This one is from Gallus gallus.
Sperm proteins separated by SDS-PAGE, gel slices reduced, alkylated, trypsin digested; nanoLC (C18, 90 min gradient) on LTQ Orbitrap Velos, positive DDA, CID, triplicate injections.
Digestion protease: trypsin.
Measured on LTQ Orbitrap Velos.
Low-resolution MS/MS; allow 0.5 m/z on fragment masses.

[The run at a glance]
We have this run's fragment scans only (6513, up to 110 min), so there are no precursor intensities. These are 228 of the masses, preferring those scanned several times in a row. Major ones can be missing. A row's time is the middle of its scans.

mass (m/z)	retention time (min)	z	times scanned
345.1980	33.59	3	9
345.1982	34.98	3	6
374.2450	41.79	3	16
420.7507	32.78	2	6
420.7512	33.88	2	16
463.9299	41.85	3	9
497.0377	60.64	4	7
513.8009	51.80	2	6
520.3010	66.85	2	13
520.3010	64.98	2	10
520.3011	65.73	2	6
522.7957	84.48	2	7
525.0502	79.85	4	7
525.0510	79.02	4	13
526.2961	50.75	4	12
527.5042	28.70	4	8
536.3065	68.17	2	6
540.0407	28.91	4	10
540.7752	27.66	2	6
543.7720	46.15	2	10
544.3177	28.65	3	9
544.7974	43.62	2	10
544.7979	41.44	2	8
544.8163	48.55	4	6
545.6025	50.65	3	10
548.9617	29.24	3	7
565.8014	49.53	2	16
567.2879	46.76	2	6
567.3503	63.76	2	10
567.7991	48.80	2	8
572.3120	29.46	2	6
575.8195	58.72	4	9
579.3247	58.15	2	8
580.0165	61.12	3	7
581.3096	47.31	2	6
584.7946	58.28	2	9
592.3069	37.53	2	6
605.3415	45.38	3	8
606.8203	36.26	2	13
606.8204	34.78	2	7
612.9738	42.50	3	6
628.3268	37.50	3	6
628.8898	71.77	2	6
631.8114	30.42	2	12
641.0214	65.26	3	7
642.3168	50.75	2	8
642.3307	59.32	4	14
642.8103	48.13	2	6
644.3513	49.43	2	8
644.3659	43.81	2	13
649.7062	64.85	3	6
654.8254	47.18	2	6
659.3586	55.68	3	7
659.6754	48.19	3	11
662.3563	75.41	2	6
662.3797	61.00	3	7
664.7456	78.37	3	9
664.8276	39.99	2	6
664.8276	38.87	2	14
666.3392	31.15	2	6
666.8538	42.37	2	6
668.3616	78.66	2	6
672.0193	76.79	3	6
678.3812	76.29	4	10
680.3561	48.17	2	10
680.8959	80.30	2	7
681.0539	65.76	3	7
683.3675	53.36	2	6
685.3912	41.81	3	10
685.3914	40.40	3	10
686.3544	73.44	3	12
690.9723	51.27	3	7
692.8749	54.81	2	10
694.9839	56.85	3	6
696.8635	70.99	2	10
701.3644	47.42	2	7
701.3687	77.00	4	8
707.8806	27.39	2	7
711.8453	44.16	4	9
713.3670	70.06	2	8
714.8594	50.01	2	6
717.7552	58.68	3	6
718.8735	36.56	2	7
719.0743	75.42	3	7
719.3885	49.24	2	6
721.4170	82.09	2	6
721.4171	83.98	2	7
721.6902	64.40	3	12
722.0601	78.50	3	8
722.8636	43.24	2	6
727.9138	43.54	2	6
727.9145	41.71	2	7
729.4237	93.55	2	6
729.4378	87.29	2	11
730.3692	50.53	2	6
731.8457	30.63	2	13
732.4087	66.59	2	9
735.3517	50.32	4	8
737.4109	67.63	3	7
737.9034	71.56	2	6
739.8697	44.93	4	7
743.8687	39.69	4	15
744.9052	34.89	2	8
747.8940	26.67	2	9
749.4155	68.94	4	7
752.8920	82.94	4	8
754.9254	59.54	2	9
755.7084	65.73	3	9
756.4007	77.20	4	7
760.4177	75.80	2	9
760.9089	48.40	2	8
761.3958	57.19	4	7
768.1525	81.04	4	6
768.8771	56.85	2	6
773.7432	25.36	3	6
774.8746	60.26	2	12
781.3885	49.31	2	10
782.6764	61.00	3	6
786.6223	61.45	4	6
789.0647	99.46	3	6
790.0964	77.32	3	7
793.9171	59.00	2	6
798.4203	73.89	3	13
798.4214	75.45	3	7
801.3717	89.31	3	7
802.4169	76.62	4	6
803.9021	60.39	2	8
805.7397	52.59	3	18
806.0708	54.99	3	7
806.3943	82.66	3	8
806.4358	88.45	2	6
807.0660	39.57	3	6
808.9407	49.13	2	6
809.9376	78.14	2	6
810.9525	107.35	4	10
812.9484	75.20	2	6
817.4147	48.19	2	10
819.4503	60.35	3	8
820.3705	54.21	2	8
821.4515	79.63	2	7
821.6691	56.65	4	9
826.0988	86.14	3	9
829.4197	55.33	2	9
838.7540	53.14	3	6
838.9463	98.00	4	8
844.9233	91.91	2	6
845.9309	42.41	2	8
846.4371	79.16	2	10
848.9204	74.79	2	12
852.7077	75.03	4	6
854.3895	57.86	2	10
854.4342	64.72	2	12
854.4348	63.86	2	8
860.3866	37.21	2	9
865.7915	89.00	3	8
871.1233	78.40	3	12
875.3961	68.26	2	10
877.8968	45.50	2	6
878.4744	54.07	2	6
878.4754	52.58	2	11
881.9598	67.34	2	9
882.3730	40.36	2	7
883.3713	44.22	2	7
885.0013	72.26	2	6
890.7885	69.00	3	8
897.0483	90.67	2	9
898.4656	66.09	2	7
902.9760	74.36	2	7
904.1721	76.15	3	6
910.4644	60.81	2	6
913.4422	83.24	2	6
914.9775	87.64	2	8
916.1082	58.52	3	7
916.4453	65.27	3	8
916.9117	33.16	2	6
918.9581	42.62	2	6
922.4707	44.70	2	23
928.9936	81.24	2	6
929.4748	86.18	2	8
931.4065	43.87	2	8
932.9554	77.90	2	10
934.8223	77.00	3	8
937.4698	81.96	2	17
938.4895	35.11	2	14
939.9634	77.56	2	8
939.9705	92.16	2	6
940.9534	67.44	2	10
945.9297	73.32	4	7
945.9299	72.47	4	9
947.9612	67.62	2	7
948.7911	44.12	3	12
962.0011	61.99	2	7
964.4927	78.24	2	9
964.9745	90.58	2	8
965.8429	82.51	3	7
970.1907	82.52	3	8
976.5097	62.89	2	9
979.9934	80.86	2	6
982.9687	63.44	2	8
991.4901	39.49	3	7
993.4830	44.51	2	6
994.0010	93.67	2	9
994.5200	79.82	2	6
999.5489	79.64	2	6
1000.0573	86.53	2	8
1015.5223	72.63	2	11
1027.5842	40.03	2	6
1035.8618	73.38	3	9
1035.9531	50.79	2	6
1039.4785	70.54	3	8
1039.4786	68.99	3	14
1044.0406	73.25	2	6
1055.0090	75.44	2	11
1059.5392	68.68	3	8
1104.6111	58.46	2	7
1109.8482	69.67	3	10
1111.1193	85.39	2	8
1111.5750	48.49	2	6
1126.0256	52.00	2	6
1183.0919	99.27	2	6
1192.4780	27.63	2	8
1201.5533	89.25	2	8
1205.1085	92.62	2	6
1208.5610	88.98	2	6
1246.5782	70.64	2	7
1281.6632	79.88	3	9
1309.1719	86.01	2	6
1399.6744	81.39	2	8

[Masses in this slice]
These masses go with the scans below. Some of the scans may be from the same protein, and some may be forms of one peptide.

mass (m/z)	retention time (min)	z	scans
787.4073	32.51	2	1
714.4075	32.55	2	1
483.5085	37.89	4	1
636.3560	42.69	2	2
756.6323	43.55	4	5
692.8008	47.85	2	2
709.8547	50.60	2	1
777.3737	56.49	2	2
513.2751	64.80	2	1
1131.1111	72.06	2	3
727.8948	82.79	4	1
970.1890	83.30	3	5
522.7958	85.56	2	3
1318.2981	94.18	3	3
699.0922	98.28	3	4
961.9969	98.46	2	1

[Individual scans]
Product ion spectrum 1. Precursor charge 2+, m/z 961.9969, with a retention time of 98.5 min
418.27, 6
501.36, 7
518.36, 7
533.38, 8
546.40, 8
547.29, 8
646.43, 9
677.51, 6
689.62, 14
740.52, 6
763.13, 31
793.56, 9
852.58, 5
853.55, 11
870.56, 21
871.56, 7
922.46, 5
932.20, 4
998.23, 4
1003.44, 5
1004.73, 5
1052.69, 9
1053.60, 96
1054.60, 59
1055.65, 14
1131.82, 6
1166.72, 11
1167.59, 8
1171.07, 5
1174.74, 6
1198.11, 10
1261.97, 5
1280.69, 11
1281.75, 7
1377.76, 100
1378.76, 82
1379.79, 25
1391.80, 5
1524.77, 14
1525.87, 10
Matches:
1) LGLDFPNLPYFIDGDVK | very strong
From: glutathione transferase (LOC107050492, A0A8V1AI83)
Interpreted peaks: {"418.27": "y4", "533.38": "y5", "646.43": "y6", "793.56": "y7", "1053.60": "y9", "1166.72": "y10", "1280.69": "y11", "1377.76": "y12", "689.62": "y12²⁺", "1524.77": "y13", "763.13": "y13²⁺", "546.40": "b5", "870.56": "b8", "740.52": "b7-NH3", "852.58": "b8-H2O", "853.55": "b8-NH3", "518.36": "a5", "871.56": "b8+i", "1054.60": "y9+i", "1167.59": "y10+i", "1281.75": "y11+i", "1378.76": "y12+i", "1525.87": "y13+i"}

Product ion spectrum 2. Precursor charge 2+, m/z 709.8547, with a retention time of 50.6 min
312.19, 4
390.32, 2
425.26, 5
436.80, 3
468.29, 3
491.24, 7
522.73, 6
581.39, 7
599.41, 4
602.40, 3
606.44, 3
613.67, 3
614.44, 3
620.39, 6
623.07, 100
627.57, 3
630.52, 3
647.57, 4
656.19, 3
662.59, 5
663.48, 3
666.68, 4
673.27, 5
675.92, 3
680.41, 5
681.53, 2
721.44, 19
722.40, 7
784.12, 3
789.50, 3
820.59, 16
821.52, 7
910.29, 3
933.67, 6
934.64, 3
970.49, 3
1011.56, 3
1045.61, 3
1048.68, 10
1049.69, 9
Matches:
1) SSPVDLVTETDQK | very strong
From: Inositol-1-monophosphatase (IMPA1, A0A8V0XJA5)
Interpreted peaks: {"390.32": "y3", "491.24": "y4", "620.39": "y5", "721.44": "y6", "820.59": "y7", "933.67": "y8", "1048.68": "y9", "623.07": "y11²⁺", "599.41": "b6", "602.40": "y5-H2O", "468.29": "b5-H2O", "581.39": "b6-H2O", "680.41": "b7-H2O", "1011.56": "b10-H2O", "681.53": "b7-H2O+i", "722.40": "y6+i", "821.52": "y7+i", "934.64": "y8+i"}

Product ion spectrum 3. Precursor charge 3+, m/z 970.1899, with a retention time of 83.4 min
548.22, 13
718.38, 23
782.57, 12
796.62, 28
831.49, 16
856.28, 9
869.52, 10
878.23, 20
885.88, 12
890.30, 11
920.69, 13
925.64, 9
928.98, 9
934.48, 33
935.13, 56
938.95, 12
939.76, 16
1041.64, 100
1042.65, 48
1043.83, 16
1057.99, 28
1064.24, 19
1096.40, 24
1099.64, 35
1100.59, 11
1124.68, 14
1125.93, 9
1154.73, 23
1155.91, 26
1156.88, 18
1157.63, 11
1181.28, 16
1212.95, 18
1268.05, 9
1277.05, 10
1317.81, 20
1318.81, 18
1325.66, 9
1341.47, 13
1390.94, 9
Matches:
1) KVEQLIAGDGSLNHEYLPILGLPEFR | very strong
From: Aspartate aminotransferase, cytoplasmic (GOT1, P00504)
Interpreted peaks: {"548.22": "y4", "718.38": "y6", "831.49": "y7", "1041.64": "y9", "1154.73": "y10", "1317.81": "y11", "1064.24": "y19²⁺", "1099.64": "y20²⁺", "1212.95": "y22²⁺", "1277.05": "y23²⁺", "1341.47": "y24²⁺", "1390.94": "y25²⁺", "782.57": "b7", "1325.66": "b13", "796.62": "b15²⁺", "878.23": "b16²⁺", "934.48": "b17²⁺", "1096.40": "b20²⁺", "1124.68": "b21²⁺", "1181.28": "b22²⁺", "925.64": "b17-H2O²⁺", "1042.65": "y9+i", "1318.81": "y11+i"}

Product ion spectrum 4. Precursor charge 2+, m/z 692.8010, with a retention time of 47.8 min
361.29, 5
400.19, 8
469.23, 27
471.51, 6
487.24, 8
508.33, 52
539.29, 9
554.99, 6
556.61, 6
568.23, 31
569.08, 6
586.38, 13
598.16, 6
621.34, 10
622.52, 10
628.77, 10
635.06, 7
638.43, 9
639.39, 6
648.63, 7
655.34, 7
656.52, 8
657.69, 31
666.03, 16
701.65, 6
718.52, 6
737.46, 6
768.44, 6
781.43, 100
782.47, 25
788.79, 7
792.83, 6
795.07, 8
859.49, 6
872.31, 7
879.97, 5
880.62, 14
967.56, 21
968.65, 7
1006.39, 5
Matches:
1) EC[Carbamidomethyl]QSVC[Carbamidomethyl]IFEGR | very strong
From: Protein NEL (NEL, Q90827)
Interpreted peaks: {"361.29": "y3", "508.33": "y4", "621.34": "y5", "781.43": "y6", "880.62": "y7", "967.56": "y8", "628.77": "y10²⁺", "539.29": "y9-H2O²⁺", "400.19": "b3-H2O", "487.24": "b4-H2O", "586.38": "b5-H2O", "859.49": "b7-H2O", "1006.39": "b8-H2O", "782.47": "y6+i", "968.65": "y8+i"}

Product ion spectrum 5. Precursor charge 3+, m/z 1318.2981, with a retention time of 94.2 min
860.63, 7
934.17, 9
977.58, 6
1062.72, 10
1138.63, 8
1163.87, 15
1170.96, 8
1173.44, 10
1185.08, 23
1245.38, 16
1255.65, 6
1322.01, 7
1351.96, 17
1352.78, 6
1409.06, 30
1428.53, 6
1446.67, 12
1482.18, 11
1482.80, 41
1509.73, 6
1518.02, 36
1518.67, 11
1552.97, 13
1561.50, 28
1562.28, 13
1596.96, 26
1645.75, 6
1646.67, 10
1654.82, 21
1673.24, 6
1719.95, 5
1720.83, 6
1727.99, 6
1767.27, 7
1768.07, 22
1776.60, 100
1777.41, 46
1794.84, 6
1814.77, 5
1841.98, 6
Matches:
1) ATTQPFDASAFNVNYSDSGLFGFYTISQAAHAGEVIR | strong
From: Cytochrome b-c1 complex subunit 2, mitochondrial (UQCRC2, A0A8V0YZL1)
Interpreted peaks: {"1138.63": "y11", "1719.95": "y16", "860.63": "y16²⁺", "934.17": "y17²⁺", "1062.72": "y20²⁺", "1163.87": "y22²⁺", "1245.38": "y23²⁺", "1409.06": "y26²⁺", "1482.18": "y27²⁺", "1518.02": "y28²⁺", "1561.50": "y29²⁺", "1596.96": "y30²⁺", "1727.99": "y32²⁺", "1776.60": "y33²⁺", "1767.27": "y33-H2O²⁺", "1446.67": "b14-H2O", "1351.96": "y25²⁺ or b25²⁺", "1646.67": "b31-H2O²⁺ or b31-NH3²⁺", "1720.83": "y16+i"}

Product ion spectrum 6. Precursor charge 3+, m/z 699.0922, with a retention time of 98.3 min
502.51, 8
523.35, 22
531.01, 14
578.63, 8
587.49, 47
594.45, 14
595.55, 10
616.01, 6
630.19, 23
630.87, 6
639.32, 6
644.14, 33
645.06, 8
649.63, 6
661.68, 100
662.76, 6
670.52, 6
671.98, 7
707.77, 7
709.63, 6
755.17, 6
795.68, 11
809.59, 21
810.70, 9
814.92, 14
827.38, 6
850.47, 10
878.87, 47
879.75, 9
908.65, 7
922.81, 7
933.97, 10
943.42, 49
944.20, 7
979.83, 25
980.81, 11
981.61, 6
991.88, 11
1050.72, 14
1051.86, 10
Matches:
1) LPEGAVDILHAGLIPLLVVR | very strong
From: Radial spoke head 14 homolog (RSPH14, A0A8V1ADH4)
Interpreted peaks: {"809.59": "y7", "922.81": "y8", "979.83": "y9", "1050.72": "y10", "594.45": "y11²⁺", "707.77": "y13²⁺", "814.92": "y15²⁺", "850.47": "y16²⁺", "878.87": "y17²⁺", "943.42": "y18²⁺", "991.88": "y19²⁺", "661.68": "y19³⁺", "795.68": "b8", "908.65": "b9", "523.35": "b10²⁺", "587.49": "b12²⁺", "644.14": "b13²⁺", "810.70": "y7+i", "980.81": "y9+i", "1051.86": "y10+i"}

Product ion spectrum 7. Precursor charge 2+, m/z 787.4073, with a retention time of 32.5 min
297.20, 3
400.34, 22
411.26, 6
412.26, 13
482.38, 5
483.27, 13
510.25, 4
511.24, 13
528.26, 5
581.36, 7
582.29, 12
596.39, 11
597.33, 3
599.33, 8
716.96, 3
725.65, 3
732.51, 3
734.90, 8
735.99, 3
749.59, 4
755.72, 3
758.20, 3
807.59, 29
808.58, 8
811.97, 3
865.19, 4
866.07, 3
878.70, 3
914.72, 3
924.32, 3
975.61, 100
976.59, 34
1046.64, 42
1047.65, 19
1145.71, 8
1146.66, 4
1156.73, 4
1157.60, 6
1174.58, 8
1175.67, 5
Matches:
1) QGQDVAPAPNPVPQR | very strong
From: Microtubule-associated protein RP/EB family member 3 (MAPRE3, A0A8V0Y1T3)
Interpreted peaks: {"400.34": "y3", "596.39": "y5", "807.59": "y7", "975.61": "y9", "1046.64": "y10", "1145.71": "y11", "528.26": "b5", "599.33": "b6", "1174.58": "b12", "482.38": "y4-NH3", "297.20": "b3-NH3", "411.26": "b4-H2O", "412.26": "b4-NH3", "510.25": "b5-H2O", "511.24": "b5-NH3", "581.36": "b6-H2O", "582.29": "b6-NH3", "1156.73": "b12-H2O", "1157.60": "b12-NH3", "597.33": "y5+i", "808.58": "y7+i", "976.59": "y9+i", "1047.65": "y10+i", "1175.67": "b12+i"}

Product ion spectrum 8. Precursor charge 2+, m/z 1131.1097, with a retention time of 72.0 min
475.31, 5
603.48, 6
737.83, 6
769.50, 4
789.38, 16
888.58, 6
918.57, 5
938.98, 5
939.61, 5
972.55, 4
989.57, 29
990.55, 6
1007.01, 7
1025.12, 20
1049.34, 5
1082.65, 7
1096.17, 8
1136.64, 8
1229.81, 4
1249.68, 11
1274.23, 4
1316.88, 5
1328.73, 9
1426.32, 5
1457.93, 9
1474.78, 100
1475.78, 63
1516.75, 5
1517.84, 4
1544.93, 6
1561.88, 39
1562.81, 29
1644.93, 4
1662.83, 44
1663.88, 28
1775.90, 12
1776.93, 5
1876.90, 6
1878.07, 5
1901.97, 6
Matches:
1) IVATTLTSPQLFAEWKDNVK | very strong
From: Aspartate aminotransferase, cytoplasmic (GOT1, P00504)
Interpreted peaks: {"475.31": "y4", "603.48": "y5", "789.38": "y6", "918.57": "y7", "989.57": "y8", "1136.64": "y9", "1249.68": "y10", "1474.78": "y12", "737.83": "y12²⁺", "1561.88": "y13", "1662.83": "y14", "1775.90": "y15", "888.58": "y15²⁺", "1876.90": "y16", "938.98": "y16²⁺", "1025.12": "y18²⁺", "1901.97": "b17", "972.55": "y8-NH3", "1457.93": "y12-NH3", "1544.93": "y13-NH3", "1644.93": "y14-H2O", "769.50": "b8-H2O", "990.55": "y8+i", "1475.78": "y12+i", "1562.81": "y13+i", "1663.88": "y14+i", "1776.93": "y15+i", "1878.07": "y16+i"}

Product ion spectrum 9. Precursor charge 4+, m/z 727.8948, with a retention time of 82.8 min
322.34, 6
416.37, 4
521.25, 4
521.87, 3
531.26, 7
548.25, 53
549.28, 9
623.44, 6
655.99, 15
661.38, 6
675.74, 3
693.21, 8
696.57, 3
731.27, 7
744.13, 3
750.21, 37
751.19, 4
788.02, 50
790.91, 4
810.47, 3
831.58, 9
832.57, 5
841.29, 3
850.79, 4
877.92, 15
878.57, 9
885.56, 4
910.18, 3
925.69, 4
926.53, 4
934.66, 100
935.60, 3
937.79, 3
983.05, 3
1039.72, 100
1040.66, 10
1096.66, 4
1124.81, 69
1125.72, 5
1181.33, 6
Same neutral mass as scan 3, in a different charge state. The peaks in common include that scan's b16²⁺, b17²⁺, b21²⁺, b22²⁺, y4 and y7.
Matches:
1) KVEQLIAGDGSLNHEYLPILGLPEFR | strong
From: Aspartate aminotransferase, cytoplasmic (GOT1, P00504)
Interpreted peaks: {"322.34": "y2", "548.25": "y4", "661.38": "y5", "831.58": "y7", "416.37": "y7²⁺", "877.92": "b16²⁺", "934.66": "b17²⁺", "983.05": "b18²⁺", "655.99": "b18³⁺", "1039.72": "b19²⁺", "1124.81": "b21²⁺", "750.21": "b21³⁺", "1181.33": "b22²⁺", "549.28": "y4+i", "832.57": "y7+i"}

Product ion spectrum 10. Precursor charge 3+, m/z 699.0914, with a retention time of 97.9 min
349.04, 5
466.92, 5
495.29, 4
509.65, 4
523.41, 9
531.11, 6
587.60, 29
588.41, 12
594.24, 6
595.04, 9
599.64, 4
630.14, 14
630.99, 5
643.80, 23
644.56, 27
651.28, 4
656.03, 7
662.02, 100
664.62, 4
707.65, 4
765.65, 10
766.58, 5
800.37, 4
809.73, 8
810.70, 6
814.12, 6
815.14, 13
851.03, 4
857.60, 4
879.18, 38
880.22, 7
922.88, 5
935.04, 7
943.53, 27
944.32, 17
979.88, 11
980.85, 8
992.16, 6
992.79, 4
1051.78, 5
Same precursor as scan 6 and at about the same time. Recurring here: that scan's b10²⁺, b12²⁺, b13²⁺, y7, y9, y13²⁺ and y18²⁺.
Matches:
1) LPEGAVDILHAGLIPLLVVR | very strong
From: Radial spoke head 14 homolog (RSPH14, A0A8V1ADH4)
Interpreted peaks: {"809.73": "y7", "979.88": "y9", "707.65": "y13²⁺", "943.53": "y18²⁺", "523.41": "b10²⁺", "587.60": "b12²⁺", "643.80": "b13²⁺", "980.85": "y9+i"}

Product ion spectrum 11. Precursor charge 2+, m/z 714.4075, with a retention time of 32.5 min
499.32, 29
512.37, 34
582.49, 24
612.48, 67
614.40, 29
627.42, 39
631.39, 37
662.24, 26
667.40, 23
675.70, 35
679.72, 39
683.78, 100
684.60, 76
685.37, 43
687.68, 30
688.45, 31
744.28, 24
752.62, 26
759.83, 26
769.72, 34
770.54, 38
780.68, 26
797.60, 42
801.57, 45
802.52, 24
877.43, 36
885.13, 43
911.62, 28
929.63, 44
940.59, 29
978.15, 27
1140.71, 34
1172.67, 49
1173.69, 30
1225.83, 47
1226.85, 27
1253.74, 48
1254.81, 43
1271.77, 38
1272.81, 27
Matches:
1) RVGSVQGLGGTGALR | very strong
From: Aspartate aminotransferase, cytoplasmic (GOT1, P00504)
Interpreted peaks: {"631.39": "y7", "801.57": "y9", "929.63": "y10", "1172.67": "y13", "1271.77": "y14", "499.32": "b5", "627.42": "b6", "797.60": "b8", "911.62": "b10", "1140.71": "b13", "1253.74": "b14", "614.40": "y7-NH3", "667.40": "b7-NH3", "802.52": "y9+i", "1173.69": "y13+i", "1254.81": "b14+i", "1272.81": "y14+i"}

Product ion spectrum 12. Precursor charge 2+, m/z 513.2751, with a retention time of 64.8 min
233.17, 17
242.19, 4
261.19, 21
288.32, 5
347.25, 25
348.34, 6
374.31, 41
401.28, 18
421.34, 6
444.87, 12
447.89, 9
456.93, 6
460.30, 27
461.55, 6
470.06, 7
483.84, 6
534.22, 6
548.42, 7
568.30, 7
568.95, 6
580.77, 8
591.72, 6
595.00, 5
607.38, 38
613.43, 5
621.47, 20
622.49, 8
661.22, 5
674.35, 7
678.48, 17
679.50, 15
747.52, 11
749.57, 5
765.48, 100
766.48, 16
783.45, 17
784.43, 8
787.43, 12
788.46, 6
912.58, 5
Matches:
1) LFSAFLGDR | very strong
From: glutathione transferase (LOC107050492, A0A8V1AI83)
Interpreted peaks: {"347.25": "y3", "460.30": "y4", "607.38": "y5", "678.48": "y6", "765.48": "y7", "912.58": "y8", "456.93": "y8²⁺", "261.19": "b2", "679.50": "b6", "747.52": "y7-H2O", "374.31": "y7-H2O²⁺", "447.89": "y8-H2O²⁺", "401.28": "b4-H2O", "548.42": "b5-H2O", "233.17": "a2", "766.48": "y7+i"}

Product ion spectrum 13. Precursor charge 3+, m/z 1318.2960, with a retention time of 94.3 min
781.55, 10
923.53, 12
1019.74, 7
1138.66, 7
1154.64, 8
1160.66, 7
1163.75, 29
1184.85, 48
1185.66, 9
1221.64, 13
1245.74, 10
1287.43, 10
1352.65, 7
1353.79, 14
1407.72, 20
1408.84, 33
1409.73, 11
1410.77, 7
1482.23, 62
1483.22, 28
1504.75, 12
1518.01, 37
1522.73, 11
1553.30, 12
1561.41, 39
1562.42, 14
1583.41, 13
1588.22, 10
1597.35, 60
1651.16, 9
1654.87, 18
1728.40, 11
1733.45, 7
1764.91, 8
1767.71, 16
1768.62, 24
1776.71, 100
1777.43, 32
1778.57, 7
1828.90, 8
The same precursor as scan 5 and at about the same time. Shared peaks include scan 5's y11, y22²⁺, y26²⁺, y27²⁺, y28²⁺, y29²⁺ and y33²⁺.
Matches:
1) ATTQPFDASAFNVNYSDSGLFGFYTISQAAHAGEVIR | strong
From: Cytochrome b-c1 complex subunit 2, mitochondrial (UQCRC2, A0A8V0YZL1)
Interpreted peaks: {"781.55": "y7", "923.53": "y9", "1138.66": "y11", "1352.65": "y13", "1163.75": "y22²⁺", "1408.84": "y26²⁺", "1482.23": "y27²⁺", "1518.01": "y28²⁺", "1561.41": "y29²⁺", "1776.71": "y33²⁺", "1184.85": "y33³⁺", "1154.64": "y22-H2O²⁺", "1588.22": "y30-NH3²⁺ or y30-H2O²⁺"}

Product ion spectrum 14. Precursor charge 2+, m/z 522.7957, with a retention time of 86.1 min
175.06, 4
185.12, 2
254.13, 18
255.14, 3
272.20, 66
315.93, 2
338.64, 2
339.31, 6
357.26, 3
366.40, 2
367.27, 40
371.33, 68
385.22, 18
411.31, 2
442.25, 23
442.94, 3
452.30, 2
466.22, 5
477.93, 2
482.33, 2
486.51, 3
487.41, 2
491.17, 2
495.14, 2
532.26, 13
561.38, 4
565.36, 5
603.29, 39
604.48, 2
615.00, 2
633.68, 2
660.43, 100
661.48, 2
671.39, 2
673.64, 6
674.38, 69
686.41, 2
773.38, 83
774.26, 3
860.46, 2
Matches:
1) [Acetyl]-AASIFAAVPR | very strong
From: Aspartate aminotransferase, cytoplasmic (GOT1, P00504)
Interpreted peaks: {"175.06": "y1", "272.20": "y2", "371.33": "y3", "442.25": "y4", "660.43": "y6", "466.22": "y9²⁺", "185.12": "b2", "385.22": "b4", "532.26": "b5", "603.29": "b6", "674.38": "b7", "367.27": "b4-H2O", "357.26": "a4", "254.13": "b3-H2O or y2-H2O", "773.38": "y7 or b8", "604.48": "b6+i", "661.48": "y6+i"}

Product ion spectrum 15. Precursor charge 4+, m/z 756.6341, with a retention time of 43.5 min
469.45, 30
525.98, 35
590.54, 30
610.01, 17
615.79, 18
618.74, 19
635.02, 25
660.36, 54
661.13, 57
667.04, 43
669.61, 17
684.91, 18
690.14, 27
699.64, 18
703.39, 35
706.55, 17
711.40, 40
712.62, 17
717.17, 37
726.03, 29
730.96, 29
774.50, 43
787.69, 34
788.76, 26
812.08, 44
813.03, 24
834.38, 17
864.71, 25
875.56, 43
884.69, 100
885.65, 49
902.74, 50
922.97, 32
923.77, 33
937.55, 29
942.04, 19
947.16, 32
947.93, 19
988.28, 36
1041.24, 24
Matches:
1) STDQKTTLLHFLAEVC[Carbamidomethyl]EENYRDILK | strong
From: Diaphanous related formin 2 (DIAPH2, A0A8V0Z4F8)
Interpreted peaks: {"717.17": "y17³⁺", "864.71": "y21³⁺", "661.13": "b6", "988.28": "b9", "922.97": "b16²⁺", "615.79": "b16³⁺"}

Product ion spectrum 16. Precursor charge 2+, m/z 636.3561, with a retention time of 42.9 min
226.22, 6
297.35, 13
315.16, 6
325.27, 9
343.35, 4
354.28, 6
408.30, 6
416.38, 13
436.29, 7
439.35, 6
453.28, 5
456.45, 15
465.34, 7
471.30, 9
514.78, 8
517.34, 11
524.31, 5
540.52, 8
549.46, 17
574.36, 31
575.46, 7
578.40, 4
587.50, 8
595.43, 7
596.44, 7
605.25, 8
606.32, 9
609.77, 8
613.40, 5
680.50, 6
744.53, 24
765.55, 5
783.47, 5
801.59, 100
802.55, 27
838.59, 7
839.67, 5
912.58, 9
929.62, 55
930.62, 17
Relative to scan 11, this peptide measures about 156.10 Da lighter. Recurring here: that scan's y9 and y10. Shifted by that mass: scan 11's b5 to 343.35 (b4 here), b6 to 471.30 (b5 here).
Matches:
1) VGSVQGLGGTGALR | very strong
From: Aspartate aminotransferase, cytoplasmic (GOT1, P00504)
Interpreted peaks: {"416.38": "y4", "517.34": "y5", "574.36": "y6", "744.53": "y8", "801.59": "y9", "929.62": "y10", "465.34": "y10²⁺", "514.78": "y11²⁺", "343.35": "b4", "471.30": "b5", "783.47": "y9-H2O", "912.58": "y10-NH3", "456.45": "y10-H2O²⁺", "549.46": "y12-H2O²⁺", "226.22": "b3-H2O", "325.27": "b4-H2O", "453.28": "b5-H2O", "680.50": "b8-H2O", "838.59": "b10-H2O", "575.46": "y6+i", "802.55": "y9+i", "930.62": "y10+i"}

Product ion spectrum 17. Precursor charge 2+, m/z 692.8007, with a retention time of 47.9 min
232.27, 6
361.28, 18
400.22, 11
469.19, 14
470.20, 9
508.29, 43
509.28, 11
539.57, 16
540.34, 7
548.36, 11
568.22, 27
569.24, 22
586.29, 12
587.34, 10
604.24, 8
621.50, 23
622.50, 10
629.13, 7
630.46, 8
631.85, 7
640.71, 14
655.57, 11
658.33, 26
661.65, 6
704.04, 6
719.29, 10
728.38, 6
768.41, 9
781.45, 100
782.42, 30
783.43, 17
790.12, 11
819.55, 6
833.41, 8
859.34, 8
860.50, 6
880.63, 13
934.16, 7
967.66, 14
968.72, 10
Same precursor as scan 4 and at about the same time. The peaks in common include that scan's y3, y4, y5, y6, y7 and y8.
Matches:
1) EC[Carbamidomethyl]QSVC[Carbamidomethyl]IFEGR | very strong
From: Protein NEL (NEL, Q90827)
Interpreted peaks: {"232.27": "y2", "361.28": "y3", "508.29": "y4", "621.50": "y5", "781.45": "y6", "880.63": "y7", "967.66": "y8", "548.36": "y9²⁺", "604.24": "b5", "539.57": "y9-H2O²⁺", "400.22": "b3-H2O", "586.29": "b5-H2O", "859.34": "b7-H2O", "509.28": "y4+i", "622.50": "y5+i", "782.42": "y6+i", "968.72": "y8+i"}

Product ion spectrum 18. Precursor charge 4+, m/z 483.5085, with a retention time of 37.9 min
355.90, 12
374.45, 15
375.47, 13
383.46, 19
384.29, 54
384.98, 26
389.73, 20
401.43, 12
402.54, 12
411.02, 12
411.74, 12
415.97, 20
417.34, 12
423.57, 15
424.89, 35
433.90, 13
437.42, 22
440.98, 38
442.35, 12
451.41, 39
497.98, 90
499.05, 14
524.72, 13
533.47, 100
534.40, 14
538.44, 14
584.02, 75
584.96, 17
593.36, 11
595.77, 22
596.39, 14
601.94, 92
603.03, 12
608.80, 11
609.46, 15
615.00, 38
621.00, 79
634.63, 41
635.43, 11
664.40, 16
Matches:
1) AGSRYETTANLGTAHLLR | very strong
From: Cytochrome b-c1 complex subunit 2, mitochondrial (UQCRC2, A0A8V0YZL1)
Interpreted peaks: {"401.43": "y3", "538.44": "y4", "609.46": "y5", "440.98": "y8²⁺", "497.98": "y9²⁺", "533.47": "y10²⁺", "584.02": "y11²⁺", "634.63": "y12²⁺", "601.94": "y16³⁺", "621.00": "y17³⁺", "664.40": "b6", "433.90": "b8²⁺"}

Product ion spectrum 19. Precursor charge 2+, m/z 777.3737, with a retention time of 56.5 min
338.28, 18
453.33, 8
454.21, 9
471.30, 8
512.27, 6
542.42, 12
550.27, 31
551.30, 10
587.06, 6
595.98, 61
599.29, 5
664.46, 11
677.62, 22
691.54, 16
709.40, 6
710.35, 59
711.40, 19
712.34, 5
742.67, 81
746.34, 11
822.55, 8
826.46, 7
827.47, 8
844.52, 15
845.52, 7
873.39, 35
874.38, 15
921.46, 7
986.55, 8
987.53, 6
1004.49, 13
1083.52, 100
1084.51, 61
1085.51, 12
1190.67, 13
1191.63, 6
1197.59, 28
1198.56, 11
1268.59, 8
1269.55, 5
Matches:
1) TALANPLYC[Carbamidomethyl]PDYR | very strong
From: Cytochrome b-c1 complex subunit 2, mitochondrial (UQCRC2, A0A8V0YZL1)
Interpreted peaks: {"338.28": "y2", "550.27": "y4", "710.35": "y5", "873.39": "y6", "1083.52": "y8", "542.42": "y8²⁺", "1197.59": "y9", "599.29": "y9²⁺", "1268.59": "y10", "691.54": "y11²⁺", "471.30": "b5", "844.52": "b8", "1004.49": "b9", "454.21": "b5-NH3", "664.46": "b7-NH3", "826.46": "b8-H2O", "827.47": "b8-NH3", "453.33": "b5-H2O or y3", "986.55": "y7 or b9-H2O", "711.40": "y5+i", "845.52": "b8+i", "874.38": "y6+i", "1084.51": "y8+i", "1269.55": "y10+i"}

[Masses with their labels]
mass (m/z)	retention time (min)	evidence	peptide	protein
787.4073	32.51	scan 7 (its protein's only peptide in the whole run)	QGQDVAPAPNPVPQR	MAPRE3 (rests on one peptide)
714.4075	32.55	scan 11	RVGSVQGLGGTGALR	GOT1
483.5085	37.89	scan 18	AGSRYETTANLGTAHLLR	UQCRC2
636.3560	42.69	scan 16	VGSVQGLGGTGALR	GOT1
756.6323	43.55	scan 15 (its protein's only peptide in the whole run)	STDQKTTLLHFLAEVC[Carbamidomethyl]EENYRDILK	DIAPH2 (rests on one peptide)
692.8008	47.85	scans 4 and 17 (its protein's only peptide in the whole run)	EC[Carbamidomethyl]QSVC[Carbamidomethyl]IFEGR	NEL (rests on one peptide)
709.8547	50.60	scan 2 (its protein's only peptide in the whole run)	SSPVDLVTETDQK	IMPA1 (rests on one peptide)
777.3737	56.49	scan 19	TALANPLYC[Carbamidomethyl]PDYR	UQCRC2
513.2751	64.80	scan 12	LFSAFLGDR	glutathione transferase (A0A8V1AI83)
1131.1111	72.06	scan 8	IVATTLTSPQLFAEWKDNVK	GOT1
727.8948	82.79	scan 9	KVEQLIAGDGSLNHEYLPILGLPEFR	GOT1
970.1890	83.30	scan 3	KVEQLIAGDGSLNHEYLPILGLPEFR	GOT1
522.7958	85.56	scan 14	[Acetyl]-AASIFAAVPR	GOT1
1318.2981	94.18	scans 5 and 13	ATTQPFDASAFNVNYSDSGLFGFYTISQAAHAGEVIR	UQCRC2
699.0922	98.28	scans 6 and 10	LPEGAVDILHAGLIPLLVVR	RSPH14
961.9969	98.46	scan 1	LGLDFPNLPYFIDGDVK	glutathione transferase (A0A8V1AI83)

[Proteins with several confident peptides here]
- Scans 1 and 12: 2 peptides of glutathione transferase (LOC107050492, A0A8V1AI83). These scans cover residues 76-92 and 194-202 of its 277 residues.
- Scans 3, 8, 9, 11, 14 and 16: 5 peptides of Aspartate aminotransferase, cytoplasmic (GOT1, P00504). These scans cover residues 2-11, 55-80, 99-113 and 305-324 of its 412 residues.
- Scans 5, 13, 18 and 19: 3 peptides of Cytochrome b-c1 complex subunit 2, mitochondrial (UQCRC2, A0A8V0YZL1). These scans cover residues 104-121, 221-233 and 353-389 of its 490 residues.